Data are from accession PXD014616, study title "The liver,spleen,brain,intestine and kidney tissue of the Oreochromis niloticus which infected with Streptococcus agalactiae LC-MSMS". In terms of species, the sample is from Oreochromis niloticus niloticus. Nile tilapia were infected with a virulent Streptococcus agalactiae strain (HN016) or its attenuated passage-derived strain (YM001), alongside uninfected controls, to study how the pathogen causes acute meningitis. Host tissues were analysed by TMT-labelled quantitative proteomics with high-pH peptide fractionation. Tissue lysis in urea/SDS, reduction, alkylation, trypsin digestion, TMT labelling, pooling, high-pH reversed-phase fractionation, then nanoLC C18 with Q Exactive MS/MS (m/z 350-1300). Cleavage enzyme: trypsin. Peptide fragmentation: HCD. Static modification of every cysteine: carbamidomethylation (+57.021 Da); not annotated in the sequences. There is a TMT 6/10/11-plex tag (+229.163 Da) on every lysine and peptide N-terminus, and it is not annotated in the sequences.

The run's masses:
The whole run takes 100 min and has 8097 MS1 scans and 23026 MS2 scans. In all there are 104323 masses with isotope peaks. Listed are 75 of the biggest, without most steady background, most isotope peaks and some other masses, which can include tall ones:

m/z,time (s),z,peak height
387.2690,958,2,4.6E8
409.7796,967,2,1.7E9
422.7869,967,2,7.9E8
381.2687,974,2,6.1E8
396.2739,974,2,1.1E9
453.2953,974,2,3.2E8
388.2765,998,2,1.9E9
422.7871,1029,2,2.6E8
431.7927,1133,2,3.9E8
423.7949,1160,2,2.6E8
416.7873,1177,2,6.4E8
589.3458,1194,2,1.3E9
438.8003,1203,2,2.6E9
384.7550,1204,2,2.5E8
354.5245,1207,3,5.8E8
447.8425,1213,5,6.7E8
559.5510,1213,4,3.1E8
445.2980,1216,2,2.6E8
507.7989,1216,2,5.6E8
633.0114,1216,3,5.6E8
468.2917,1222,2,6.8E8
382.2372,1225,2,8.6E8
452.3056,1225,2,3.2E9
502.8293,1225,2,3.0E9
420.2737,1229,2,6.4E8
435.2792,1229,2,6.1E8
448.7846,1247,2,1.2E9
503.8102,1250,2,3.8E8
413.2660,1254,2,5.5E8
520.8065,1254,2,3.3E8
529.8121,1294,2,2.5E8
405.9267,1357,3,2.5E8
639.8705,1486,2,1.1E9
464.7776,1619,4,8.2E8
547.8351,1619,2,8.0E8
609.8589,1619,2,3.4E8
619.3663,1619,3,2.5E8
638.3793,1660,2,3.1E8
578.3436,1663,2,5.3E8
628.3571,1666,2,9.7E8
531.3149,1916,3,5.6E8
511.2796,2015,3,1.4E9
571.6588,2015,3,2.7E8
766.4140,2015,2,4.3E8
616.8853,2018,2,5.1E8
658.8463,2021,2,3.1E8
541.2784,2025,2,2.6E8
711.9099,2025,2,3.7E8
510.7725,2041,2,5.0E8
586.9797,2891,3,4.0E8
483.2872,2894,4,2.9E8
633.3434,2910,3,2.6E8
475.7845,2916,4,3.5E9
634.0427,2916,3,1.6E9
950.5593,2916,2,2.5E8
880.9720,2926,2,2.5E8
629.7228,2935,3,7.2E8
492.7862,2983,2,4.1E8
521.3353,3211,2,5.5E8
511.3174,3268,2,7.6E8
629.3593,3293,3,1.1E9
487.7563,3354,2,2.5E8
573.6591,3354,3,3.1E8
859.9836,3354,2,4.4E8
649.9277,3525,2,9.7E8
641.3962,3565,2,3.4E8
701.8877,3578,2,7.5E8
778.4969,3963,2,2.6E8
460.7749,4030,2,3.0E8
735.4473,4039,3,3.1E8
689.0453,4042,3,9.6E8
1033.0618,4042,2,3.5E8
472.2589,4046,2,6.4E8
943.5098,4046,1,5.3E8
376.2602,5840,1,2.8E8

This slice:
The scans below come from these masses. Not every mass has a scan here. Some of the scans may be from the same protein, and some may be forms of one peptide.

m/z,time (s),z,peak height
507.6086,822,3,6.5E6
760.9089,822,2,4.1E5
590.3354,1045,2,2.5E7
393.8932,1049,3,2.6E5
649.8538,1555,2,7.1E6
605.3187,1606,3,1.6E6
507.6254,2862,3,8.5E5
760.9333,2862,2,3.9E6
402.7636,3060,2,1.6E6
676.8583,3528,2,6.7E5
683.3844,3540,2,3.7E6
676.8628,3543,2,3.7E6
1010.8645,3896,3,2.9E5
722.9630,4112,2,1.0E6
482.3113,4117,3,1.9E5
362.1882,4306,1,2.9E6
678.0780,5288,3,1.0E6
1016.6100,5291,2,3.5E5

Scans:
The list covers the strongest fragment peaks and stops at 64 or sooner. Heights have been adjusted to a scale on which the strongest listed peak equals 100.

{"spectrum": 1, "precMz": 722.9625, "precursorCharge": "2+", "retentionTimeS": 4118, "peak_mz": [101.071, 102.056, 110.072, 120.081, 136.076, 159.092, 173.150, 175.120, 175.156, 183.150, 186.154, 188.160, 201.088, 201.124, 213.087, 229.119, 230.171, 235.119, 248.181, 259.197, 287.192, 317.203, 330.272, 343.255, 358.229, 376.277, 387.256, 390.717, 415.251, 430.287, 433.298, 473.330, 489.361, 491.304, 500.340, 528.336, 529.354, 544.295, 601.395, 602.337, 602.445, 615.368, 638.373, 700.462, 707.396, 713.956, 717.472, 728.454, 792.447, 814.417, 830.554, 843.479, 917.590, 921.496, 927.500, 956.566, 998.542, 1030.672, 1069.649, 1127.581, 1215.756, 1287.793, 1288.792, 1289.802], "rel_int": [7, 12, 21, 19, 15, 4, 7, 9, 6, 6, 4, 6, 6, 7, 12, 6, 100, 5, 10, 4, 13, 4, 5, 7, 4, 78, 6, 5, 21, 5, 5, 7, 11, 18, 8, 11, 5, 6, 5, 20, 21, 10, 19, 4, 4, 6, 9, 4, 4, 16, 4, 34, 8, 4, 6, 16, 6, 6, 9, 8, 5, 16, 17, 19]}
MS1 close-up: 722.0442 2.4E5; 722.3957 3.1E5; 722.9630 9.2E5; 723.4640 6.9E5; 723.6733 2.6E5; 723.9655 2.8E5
First choice: GQLSLDLIK
Match confidence: secure, 99%
Identified fragments: y1+ at 376.277, y2+ at 489.361, y3+ at 602.445, y4+ at 717.472, y5+ at 830.554, y6+ at 917.590, y7+ at 1030.672, b1+ at 287.192, b2+ at 415.251, b3+ at 528.336, b4+ at 615.368, b5+ at 728.454, b6+ at 843.479, b7+ at 956.566, b8+ at 1069.649, a1+ at 259.197, a2+ at 387.256, a3+ at 500.340, a5+ at 700.462, precursor-H2O++ at 713.956, Q immonium at 101.071, tag ion at 230.171

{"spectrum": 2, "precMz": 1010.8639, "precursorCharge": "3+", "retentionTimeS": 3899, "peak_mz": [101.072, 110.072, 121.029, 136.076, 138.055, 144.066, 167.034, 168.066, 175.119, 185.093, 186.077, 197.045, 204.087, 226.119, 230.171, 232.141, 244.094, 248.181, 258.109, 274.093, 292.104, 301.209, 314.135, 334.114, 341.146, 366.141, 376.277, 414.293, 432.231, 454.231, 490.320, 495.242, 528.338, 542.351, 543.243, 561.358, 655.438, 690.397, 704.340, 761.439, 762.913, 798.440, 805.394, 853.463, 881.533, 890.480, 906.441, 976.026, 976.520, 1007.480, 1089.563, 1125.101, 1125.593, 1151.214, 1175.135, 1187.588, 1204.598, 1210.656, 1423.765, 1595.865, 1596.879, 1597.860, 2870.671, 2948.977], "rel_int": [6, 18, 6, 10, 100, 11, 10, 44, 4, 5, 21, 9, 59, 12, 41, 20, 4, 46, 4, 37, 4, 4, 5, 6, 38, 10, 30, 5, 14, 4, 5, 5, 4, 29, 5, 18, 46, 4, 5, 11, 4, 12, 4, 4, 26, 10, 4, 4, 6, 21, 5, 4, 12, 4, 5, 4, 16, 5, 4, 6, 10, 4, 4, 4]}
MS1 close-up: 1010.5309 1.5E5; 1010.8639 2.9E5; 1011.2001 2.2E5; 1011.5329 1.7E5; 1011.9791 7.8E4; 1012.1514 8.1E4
First choice: ALQIPEPTDTQTSTIN(deam)AQEAEANK as its M+1 isotope
Match confidence: probable, 85%
Identified fragments: y1+ at 376.277, y2+ at 490.320, y3+ at 561.358, y4+ at 690.397, y5+ at 761.439, y6+ at 890.480, y9+ at 1204.598, b1+ at 301.209, b2+ at 414.293, b3+ at 542.351, b4+ at 655.438, b6+ at 881.533, b11+ at 1423.765, y9-NH3+ at 1187.588, int PTD at 314.135, int PTDTQ at 543.243, Q immonium at 101.072, tag ion at 230.171

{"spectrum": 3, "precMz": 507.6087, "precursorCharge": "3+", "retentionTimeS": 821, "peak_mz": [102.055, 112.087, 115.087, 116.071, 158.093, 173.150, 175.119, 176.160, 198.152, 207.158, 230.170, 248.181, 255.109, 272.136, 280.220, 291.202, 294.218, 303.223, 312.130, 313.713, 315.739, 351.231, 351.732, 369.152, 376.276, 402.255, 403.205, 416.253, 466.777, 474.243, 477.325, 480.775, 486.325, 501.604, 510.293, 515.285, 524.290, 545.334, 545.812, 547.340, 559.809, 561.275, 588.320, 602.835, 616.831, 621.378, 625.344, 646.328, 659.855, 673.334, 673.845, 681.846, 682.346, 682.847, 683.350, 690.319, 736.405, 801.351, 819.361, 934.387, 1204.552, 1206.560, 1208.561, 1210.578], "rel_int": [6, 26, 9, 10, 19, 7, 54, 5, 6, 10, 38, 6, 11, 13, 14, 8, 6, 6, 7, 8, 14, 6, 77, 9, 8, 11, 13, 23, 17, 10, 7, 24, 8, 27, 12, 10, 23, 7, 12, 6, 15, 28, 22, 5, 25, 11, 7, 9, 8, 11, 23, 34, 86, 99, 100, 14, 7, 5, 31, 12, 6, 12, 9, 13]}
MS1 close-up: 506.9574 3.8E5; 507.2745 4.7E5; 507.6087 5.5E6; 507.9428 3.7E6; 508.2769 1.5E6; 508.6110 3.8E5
First choice: KDEESAGGNR
Match confidence: secure, 99%
Identified fragments: y1+ at 175.119, y4+ at 403.205, y5+ at 474.243, y6+ at 561.275, y7+ at 690.319, y8+ at 819.361, y9+ at 934.387, b1++ at 294.218, b2++ at 351.732, b3++ at 416.253, b4++ at 480.775, b5++ at 524.290, b6++ at 559.809, b7++ at 588.320, b8++ at 616.831, y1-NH3+ at 158.093, y2-NH3+ at 272.136, y8-H2O+ at 801.351, b5-H2O++ at 515.285, precursor-H2O+++ at 501.604, E immonium at 102.055, R-NH3 immonium at 112.087, tag ion at 230.170

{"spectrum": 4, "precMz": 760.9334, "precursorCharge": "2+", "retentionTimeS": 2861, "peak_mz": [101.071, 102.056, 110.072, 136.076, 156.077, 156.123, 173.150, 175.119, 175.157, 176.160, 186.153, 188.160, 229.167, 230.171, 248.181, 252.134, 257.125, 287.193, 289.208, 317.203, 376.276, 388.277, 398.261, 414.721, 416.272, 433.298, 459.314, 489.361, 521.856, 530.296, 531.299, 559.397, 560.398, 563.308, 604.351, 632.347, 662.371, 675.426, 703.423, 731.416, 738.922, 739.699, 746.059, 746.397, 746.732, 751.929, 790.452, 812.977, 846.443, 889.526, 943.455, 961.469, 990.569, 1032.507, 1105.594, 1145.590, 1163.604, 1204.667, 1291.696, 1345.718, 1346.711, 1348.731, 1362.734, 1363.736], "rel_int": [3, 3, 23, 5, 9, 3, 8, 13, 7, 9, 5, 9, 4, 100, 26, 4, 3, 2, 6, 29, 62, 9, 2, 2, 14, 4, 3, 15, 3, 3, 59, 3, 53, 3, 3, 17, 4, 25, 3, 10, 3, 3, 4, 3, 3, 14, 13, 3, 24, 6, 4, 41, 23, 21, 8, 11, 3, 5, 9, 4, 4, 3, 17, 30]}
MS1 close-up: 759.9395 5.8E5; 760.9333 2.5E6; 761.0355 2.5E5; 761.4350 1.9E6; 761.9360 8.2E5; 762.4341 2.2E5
First choice: SVDTVDDAIK
Match confidence: secure, 99%
Identified fragments: y1+ at 376.276, y2+ at 489.361, y3+ at 560.398, y4+ at 675.426, y5+ at 790.452, y6+ at 889.526, y7+ at 990.569, y8+ at 1105.594, y9+ at 1204.667, b1+ at 317.203, b2+ at 416.272, b3+ at 531.299, b4+ at 632.347, b5+ at 731.416, b6+ at 846.443, b7+ at 961.469, b8+ at 1032.507, b9+ at 1145.590, b2-H2O+ at 398.261, b7-H2O+ at 943.455, a1+ at 289.208, a2+ at 388.277, a4+ at 604.351, a5+ at 703.423, precursor-H2O++ at 751.929, tag ion at 230.171

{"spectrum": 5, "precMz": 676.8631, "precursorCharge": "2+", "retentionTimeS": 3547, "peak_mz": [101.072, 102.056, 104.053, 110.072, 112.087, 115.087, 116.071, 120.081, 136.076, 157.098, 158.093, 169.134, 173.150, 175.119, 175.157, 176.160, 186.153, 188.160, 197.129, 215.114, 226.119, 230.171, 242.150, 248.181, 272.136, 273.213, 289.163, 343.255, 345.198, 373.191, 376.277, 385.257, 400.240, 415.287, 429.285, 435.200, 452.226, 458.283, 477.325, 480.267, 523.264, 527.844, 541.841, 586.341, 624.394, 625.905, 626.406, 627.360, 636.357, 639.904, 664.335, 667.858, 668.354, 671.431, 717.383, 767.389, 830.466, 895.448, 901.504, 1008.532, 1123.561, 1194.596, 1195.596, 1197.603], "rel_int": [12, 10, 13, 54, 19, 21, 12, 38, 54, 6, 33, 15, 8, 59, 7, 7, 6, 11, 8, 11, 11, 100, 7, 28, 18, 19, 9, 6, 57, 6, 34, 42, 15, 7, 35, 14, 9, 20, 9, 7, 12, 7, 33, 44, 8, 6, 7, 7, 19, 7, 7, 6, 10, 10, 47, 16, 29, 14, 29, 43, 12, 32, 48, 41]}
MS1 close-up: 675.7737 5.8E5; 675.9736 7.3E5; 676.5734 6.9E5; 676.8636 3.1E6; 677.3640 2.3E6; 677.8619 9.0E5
First choice: DLQMLAYGGR
Match confidence: secure, 99%
Identified fragments: y1+ at 175.119, y3+ at 289.163, y4+ at 452.226, y5+ at 523.264, y7+ at 767.389, y8+ at 895.448, y9+ at 1008.532, b1+ at 345.198, b2+ at 458.283, b3+ at 586.341, b4+ at 717.383, b5+ at 830.466, b6+ at 901.504, y1-NH3+ at 158.093, y2-NH3+ at 215.114, y3-NH3+ at 272.136, y4-NH3+ at 435.200, precursor-H2O++ at 667.858, precursor-NH3++ at 668.354, int LQ at 242.150, int LQM at 373.191, Q immonium at 101.072, M immonium at 104.053, R-NH3 immonium at 112.087, Y immonium at 136.076, tag ion at 230.171

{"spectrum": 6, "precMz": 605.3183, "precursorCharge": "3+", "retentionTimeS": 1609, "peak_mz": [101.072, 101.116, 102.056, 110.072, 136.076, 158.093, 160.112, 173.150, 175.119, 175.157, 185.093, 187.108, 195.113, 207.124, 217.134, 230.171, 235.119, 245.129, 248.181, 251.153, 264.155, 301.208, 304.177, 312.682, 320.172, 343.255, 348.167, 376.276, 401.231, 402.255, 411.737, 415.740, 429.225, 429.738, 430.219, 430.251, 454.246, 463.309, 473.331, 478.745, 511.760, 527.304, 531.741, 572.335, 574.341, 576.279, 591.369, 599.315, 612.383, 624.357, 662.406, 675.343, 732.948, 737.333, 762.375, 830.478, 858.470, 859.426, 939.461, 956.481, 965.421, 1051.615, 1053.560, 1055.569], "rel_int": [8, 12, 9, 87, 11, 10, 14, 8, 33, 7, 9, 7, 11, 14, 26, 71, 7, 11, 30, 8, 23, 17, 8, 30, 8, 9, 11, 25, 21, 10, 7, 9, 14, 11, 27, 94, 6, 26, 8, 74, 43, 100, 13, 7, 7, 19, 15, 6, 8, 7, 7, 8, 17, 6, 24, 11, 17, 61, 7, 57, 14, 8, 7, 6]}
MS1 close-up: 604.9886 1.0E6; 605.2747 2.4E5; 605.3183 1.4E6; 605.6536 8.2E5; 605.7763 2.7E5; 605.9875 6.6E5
First choice: AEPPPHPPSVNASER
Match confidence: secure, 99%
Identified fragments: y1+ at 175.119, y5+ at 576.279, y6+ at 675.343, y7+ at 762.375, y8+ at 859.426, y8++ at 430.219, y9+ at 956.481, y9++ at 478.745, b1+ at 301.208, b2+ at 430.251, b3+ at 527.304, b4+ at 624.357, b6+ at 858.470, b6++ at 429.738, y1-NH3+ at 158.093, y9-NH3+ at 939.461, a2+ at 402.255, a6+ at 830.478, precursor-H2O+++ at 599.315, int PS at 185.093, int SV at 187.108, int PP at 195.113, int PH-CO at 207.124, int PH at 235.119, int PPPH at 429.225, E immonium at 102.056, H immonium at 110.072, tag ion at 230.171

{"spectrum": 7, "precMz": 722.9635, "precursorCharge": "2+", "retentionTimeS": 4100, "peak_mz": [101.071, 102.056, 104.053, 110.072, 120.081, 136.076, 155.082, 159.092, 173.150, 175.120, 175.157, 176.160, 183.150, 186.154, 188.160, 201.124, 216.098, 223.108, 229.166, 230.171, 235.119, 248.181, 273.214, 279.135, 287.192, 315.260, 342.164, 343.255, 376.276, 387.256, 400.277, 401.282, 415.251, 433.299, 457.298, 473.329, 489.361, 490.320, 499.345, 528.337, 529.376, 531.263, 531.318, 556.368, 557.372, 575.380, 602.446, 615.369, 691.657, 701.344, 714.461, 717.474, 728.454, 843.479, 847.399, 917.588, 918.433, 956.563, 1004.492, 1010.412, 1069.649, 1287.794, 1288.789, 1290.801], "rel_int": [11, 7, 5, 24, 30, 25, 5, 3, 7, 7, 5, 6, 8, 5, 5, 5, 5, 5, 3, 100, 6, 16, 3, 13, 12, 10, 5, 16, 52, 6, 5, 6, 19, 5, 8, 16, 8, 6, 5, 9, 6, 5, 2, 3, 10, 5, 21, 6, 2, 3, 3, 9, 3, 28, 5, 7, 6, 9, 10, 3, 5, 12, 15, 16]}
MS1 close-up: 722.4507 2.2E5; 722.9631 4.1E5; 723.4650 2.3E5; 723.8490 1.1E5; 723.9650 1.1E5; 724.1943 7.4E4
Same precursor as scan 1 and at about the same time. Shared peaks include that scan's b6+, b7+, b8+, y1+, y2+, y3+, y4+ and y6+.
First choice: GQLSLDLIK
Match confidence: secure, 99%
Identified fragments: y1+ at 376.276, y2+ at 489.361, y3+ at 602.446, y4+ at 717.474, y6+ at 917.588, b1+ at 287.192, b2+ at 415.251, b3+ at 528.337, b4+ at 615.369, b5+ at 728.454, b6+ at 843.479, b7+ at 956.563, b8+ at 1069.649, a2+ at 387.256, Q immonium at 101.071, tag ion at 230.171

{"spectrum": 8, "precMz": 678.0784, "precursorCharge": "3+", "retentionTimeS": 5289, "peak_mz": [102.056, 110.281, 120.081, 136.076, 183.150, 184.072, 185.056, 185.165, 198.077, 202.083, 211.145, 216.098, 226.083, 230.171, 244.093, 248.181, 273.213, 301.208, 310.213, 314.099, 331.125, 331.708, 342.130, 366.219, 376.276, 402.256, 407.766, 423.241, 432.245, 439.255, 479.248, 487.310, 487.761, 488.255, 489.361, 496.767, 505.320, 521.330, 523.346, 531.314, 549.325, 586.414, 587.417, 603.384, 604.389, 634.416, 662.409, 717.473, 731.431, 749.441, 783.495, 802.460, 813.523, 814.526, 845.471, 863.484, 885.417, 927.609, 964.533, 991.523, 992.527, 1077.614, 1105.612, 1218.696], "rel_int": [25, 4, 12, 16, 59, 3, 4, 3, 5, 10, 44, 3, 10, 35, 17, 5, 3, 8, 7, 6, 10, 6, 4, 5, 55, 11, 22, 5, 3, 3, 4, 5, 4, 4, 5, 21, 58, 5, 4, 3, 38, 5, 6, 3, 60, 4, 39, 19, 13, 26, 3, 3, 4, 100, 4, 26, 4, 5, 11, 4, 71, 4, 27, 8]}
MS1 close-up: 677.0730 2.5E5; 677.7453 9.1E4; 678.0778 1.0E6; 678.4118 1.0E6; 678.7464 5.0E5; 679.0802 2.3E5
First choice: ATFLSNELLPLVEK
Match confidence: secure, 99%
Identified fragments: y1+ at 376.276, y2+ at 505.320, y3+ at 604.389, y4+ at 717.473, y5+ at 814.526, y5++ at 407.766, y6+ at 927.609, b1+ at 301.208, b2+ at 402.256, b3+ at 549.325, b4+ at 662.409, b5+ at 749.441, b6+ at 863.484, b7+ at 992.527, b8+ at 1105.612, b9+ at 1218.696, y2-H2O+ at 487.310, b3-H2O+ at 531.314, b5-H2O+ at 731.431, b6-H2O+ at 845.471, a1+ at 273.213, a3+ at 521.330, a4+ at 634.416, a7+ at 964.533, a8+ at 1077.614, int LP-CO at 183.150, int SN-H2O at 184.072, int SN at 202.083, int LP at 211.145, int NE-CO at 216.098, int NE-H2O at 226.083, int NE at 244.093, int PLV at 310.213, int SNE at 331.125, int PLVE at 439.255, E immonium at 102.056, F immonium at 120.081, tag ion at 230.171

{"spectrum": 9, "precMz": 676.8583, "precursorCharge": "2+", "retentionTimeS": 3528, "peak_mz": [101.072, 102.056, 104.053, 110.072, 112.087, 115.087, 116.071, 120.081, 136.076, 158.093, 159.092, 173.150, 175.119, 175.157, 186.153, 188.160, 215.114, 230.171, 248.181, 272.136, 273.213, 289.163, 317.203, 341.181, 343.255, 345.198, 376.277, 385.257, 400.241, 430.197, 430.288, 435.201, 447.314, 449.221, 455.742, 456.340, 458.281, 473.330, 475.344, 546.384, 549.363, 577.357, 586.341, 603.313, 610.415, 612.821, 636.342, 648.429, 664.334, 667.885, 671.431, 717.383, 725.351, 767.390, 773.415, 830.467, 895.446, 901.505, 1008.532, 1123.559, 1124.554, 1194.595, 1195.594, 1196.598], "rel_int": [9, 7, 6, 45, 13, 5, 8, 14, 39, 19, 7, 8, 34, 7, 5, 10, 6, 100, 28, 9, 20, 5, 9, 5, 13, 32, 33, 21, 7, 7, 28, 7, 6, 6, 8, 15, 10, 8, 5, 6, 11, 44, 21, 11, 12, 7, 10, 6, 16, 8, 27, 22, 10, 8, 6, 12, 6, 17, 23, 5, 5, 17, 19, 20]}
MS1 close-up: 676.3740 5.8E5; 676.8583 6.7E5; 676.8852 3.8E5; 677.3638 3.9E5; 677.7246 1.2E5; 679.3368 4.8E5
The same precursor as scan 5 and at about the same time. The peaks in common include scan 5's b4+, b5+, b6+, y1+, y3+, y7+, y8+ and y9+.
First choice: DLQMLAYGGR
Match confidence: probable, 90%
Identified fragments: y1+ at 175.119, y3+ at 289.163, y6+ at 636.342, y7+ at 767.390, y8+ at 895.446, y9+ at 1008.532, b1+ at 345.198, b2+ at 458.281, b3+ at 586.341, b4+ at 717.383, b5+ at 830.467, b6+ at 901.505, y1-NH3+ at 158.093, y2-NH3+ at 215.114, y3-NH3+ at 272.136, y4-NH3+ at 435.201, a1+ at 317.203, a2+ at 430.288, Q immonium at 101.072, M immonium at 104.053, R-NH3 immonium at 112.087, Y immonium at 136.076, tag ion at 230.171

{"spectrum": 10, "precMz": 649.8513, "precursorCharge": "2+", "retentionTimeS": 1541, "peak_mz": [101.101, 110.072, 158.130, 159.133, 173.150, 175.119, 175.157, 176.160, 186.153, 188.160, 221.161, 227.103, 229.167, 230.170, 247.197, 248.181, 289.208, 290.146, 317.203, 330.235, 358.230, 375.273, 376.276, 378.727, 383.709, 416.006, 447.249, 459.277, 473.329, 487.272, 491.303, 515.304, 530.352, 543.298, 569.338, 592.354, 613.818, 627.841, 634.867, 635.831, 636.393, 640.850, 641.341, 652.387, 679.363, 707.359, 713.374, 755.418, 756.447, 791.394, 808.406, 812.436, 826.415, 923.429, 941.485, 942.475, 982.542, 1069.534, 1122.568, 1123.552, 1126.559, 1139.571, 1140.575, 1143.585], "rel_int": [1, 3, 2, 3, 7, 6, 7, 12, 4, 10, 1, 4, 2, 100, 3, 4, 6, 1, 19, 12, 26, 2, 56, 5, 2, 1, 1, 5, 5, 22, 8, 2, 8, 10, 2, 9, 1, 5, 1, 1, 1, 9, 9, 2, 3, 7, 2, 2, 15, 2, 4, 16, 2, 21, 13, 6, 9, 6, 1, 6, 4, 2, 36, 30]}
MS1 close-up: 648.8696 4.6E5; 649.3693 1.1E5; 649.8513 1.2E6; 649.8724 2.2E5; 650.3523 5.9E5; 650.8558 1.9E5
First choice: QEGYTDK
Match confidence: probable, 90%
Identified fragments: y1+ at 376.276, y2+ at 491.303, y3+ at 592.354, y4+ at 755.418, y5+ at 812.436, y6+ at 941.485, b1+ at 358.230, b2+ at 487.272, b4+ at 707.359, b5+ at 808.406, b6+ at 923.429, a1+ at 330.235, a2+ at 459.277, a4+ at 679.363, precursor-H2O++ at 640.850, precursor-NH3++ at 641.341, tag ion at 230.170

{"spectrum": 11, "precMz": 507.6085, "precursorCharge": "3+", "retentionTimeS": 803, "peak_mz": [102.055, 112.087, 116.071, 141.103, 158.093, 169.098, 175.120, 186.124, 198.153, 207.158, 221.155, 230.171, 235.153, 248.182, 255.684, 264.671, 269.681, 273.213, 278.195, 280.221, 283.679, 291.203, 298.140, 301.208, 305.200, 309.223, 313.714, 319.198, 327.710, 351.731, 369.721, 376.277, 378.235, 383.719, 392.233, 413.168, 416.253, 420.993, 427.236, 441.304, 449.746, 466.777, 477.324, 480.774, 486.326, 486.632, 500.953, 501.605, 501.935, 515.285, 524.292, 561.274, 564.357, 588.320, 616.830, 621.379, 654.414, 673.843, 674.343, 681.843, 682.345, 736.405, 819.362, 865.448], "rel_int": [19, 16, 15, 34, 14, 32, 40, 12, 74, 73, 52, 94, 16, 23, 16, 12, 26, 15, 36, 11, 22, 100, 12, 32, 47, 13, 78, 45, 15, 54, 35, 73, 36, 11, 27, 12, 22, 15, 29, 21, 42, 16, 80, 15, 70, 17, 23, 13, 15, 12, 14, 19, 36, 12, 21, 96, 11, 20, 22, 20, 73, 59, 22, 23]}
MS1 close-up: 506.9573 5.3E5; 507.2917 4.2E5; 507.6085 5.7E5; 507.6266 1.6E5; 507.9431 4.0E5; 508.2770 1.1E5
The same precursor as scan 3 and at about the same time. Shared peaks include that scan's b3++, b4++, b5++, b7++, b8++, y1+, y6+ and y8+.
First choice: KDEESAGGNR
Match confidence: probable, 90%
Identified fragments: y1+ at 175.120, y6+ at 561.274, y8+ at 819.362, b2++ at 351.731, b3++ at 416.253, b4++ at 480.774, b5++ at 524.292, b7++ at 588.320, b8++ at 616.830, y1-NH3+ at 158.093, b5-H2O++ at 515.285, precursor-H2O+++ at 501.605, precursor-NH3+++ at 501.935, E immonium at 102.055, R-NH3 immonium at 112.087, tag ion at 230.171

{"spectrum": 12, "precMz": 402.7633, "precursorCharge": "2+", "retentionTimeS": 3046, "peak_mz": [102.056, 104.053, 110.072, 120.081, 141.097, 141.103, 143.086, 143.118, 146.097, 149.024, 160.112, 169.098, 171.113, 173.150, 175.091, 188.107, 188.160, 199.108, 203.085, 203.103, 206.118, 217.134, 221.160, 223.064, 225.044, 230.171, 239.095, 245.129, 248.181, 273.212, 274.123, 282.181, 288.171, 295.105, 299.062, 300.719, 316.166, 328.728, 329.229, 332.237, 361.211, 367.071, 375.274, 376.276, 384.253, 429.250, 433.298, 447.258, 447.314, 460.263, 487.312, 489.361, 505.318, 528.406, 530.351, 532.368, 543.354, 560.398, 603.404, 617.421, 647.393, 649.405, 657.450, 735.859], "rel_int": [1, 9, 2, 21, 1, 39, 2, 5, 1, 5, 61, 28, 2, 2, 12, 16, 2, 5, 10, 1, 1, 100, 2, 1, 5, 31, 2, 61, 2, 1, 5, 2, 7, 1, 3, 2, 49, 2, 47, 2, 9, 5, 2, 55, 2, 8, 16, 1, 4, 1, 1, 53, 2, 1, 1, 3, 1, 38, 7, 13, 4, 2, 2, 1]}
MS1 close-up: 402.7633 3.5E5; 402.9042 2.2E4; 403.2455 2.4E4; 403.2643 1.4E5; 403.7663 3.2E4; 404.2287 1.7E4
First choice: unidentified

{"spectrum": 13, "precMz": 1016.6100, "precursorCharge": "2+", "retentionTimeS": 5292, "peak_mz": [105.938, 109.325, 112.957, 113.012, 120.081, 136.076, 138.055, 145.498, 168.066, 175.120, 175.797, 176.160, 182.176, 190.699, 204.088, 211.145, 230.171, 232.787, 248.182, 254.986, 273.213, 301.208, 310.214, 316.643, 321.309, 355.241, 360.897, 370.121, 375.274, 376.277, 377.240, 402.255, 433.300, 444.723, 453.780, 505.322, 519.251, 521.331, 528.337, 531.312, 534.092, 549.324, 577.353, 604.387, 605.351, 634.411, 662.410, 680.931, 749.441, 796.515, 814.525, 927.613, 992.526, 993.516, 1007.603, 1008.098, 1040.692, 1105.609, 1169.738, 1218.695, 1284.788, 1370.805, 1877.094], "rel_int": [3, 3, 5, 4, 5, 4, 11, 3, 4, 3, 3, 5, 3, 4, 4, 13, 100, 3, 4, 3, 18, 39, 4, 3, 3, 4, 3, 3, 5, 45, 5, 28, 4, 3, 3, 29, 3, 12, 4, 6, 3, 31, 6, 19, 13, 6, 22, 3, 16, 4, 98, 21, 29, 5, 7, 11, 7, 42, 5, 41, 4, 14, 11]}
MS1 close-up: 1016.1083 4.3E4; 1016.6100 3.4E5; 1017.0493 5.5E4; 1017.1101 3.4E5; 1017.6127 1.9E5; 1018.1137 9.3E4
Same neutral mass as scan 8, at another charge and at about the same time. Recurring here: that scan's b7+, b8+, b9+, y1+, y2+, y3+, y5+ and y6+.
First choice: ATFLSNELLPLVEK
Match confidence: secure, 99%
Identified fragments: y1+ at 376.277, y2+ at 505.322, y3+ at 604.387, y5+ at 814.525, y6+ at 927.613, y7+ at 1040.692, y8+ at 1169.738, y10+ at 1370.805, b1+ at 301.208, b2+ at 402.255, b3+ at 549.324, b4+ at 662.410, b5+ at 749.441, b7+ at 992.526, b8+ at 1105.609, b9+ at 1218.695, y5-H2O+ at 796.515, b3-H2O+ at 531.312, a1+ at 273.213, a3+ at 521.331, a4+ at 634.411, precursor-H2O++ at 1007.603, precursor-NH3++ at 1008.098, int LP at 211.145, int PLV at 310.214, F immonium at 120.081, tag ion at 230.171

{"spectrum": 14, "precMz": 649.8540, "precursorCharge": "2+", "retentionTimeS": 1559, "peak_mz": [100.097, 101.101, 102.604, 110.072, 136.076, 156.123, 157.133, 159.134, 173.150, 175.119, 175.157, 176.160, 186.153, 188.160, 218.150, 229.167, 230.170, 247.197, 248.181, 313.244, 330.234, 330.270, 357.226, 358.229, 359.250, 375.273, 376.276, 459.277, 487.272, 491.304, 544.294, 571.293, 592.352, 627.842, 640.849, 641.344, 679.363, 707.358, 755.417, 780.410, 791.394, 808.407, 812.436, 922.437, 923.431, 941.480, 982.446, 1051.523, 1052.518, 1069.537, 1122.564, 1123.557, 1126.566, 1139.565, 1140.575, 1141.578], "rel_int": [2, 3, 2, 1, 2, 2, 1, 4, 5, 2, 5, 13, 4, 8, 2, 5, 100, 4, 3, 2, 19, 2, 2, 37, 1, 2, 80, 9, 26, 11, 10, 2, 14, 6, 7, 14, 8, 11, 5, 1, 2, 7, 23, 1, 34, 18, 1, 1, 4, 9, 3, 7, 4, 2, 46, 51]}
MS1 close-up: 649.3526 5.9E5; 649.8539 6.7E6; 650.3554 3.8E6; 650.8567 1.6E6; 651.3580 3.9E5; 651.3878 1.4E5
Same precursor as scan 10 and at about the same time. Recurring here: scan 10's b5+, b6+, y1+, y2+, y3+, y4+, y5+ and y6+.
First choice: QEGYTDK
Match confidence: secure, 99%
Identified fragments: y1+ at 376.276, y2+ at 491.304, y3+ at 592.352, y4+ at 755.417, y5+ at 812.436, y6+ at 941.480, b1+ at 358.229, b2+ at 487.272, b3+ at 544.294, b4+ at 707.358, b5+ at 808.407, b6+ at 923.431, y1-NH3+ at 359.250, a1+ at 330.234, a2+ at 459.277, a4+ at 679.363, a5+ at 780.410, precursor-H2O++ at 640.849, precursor-NH3++ at 641.344, Y immonium at 136.076, tag ion at 230.170

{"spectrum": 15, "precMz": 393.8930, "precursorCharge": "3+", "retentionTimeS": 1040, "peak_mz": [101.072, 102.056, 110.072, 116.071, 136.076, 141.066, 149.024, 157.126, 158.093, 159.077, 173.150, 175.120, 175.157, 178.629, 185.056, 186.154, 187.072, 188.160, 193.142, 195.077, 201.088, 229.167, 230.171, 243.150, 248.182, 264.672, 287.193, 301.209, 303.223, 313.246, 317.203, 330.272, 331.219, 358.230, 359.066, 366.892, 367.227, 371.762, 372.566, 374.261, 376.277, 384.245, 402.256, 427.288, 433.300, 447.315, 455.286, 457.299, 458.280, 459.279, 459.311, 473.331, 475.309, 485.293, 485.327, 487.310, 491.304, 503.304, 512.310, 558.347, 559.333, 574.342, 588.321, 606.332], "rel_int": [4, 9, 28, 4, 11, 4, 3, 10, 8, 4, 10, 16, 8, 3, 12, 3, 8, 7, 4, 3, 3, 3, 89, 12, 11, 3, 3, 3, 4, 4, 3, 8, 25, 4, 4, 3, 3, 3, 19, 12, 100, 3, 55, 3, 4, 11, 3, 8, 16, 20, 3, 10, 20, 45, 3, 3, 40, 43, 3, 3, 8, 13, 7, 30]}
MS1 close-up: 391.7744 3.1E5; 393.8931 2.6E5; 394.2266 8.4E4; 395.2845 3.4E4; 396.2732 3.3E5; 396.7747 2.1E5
First choice: TATADDK
Match confidence: secure, 98%
Identified fragments: y1+ at 376.277, y2+ at 491.304, y3+ at 606.332, b1+ at 331.219, b2+ at 402.256, b3+ at 503.304, b4+ at 574.342, y3-H2O+ at 588.321, b2-H2O+ at 384.245, b3-H2O+ at 485.293, a1+ at 303.223, a2+ at 374.261, a3+ at 475.309, int AD-CO at 159.077, int AD at 187.072, tag ion at 230.171

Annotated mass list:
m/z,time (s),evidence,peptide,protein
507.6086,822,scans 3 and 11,KDEESAGGNR,ube2m
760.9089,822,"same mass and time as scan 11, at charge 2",KDEESAGGNR,ube2m
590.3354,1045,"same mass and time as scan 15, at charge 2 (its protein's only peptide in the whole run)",TATADDK,BTF3 (rests on one peptide)
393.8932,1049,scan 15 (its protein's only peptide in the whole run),TATADDK,BTF3 (rests on one peptide)
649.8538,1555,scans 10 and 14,QEGYTDK,CRYZ
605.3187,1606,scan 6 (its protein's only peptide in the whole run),AEPPPHPPSVNASER,RTN1 (rests on one peptide)
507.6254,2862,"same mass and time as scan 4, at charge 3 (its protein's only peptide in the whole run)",SVDTVDDAIK,AMPD2 (rests on one peptide)
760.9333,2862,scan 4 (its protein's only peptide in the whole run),SVDTVDDAIK,AMPD2 (rests on one peptide)
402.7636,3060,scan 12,unlabelled,-
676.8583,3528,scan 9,DLQMLAYGGR,CRYZ
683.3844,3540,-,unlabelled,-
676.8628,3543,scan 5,DLQMLAYGGR,CRYZ
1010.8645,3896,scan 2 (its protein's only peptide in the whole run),ALQIPEPTDTQTSTIN(deam)AQEAEANK as its M+1 isotope,ATP synthase peripheral stalk subunit d (A0A669DC94) (rests on one peptide)
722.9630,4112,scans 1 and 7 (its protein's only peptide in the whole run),GQLSLDLIK,cyp11b (rests on one peptide)
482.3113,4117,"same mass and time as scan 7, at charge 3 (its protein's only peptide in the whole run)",GQLSLDLIK,cyp11b (rests on one peptide)
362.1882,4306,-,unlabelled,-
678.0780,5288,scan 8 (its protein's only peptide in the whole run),ATFLSNELLPLVEK,itih3 (rests on one peptide)
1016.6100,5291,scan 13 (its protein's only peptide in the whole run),ATFLSNELLPLVEK,itih3 (rests on one peptide)

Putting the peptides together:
- Scans 5, 9, 10 and 14: 2 peptides of Crystallin, zeta (quinone reductase) (CRYZ, I3KIK2). These scans cover residues 205-211 and 236-245 of its 332 residues.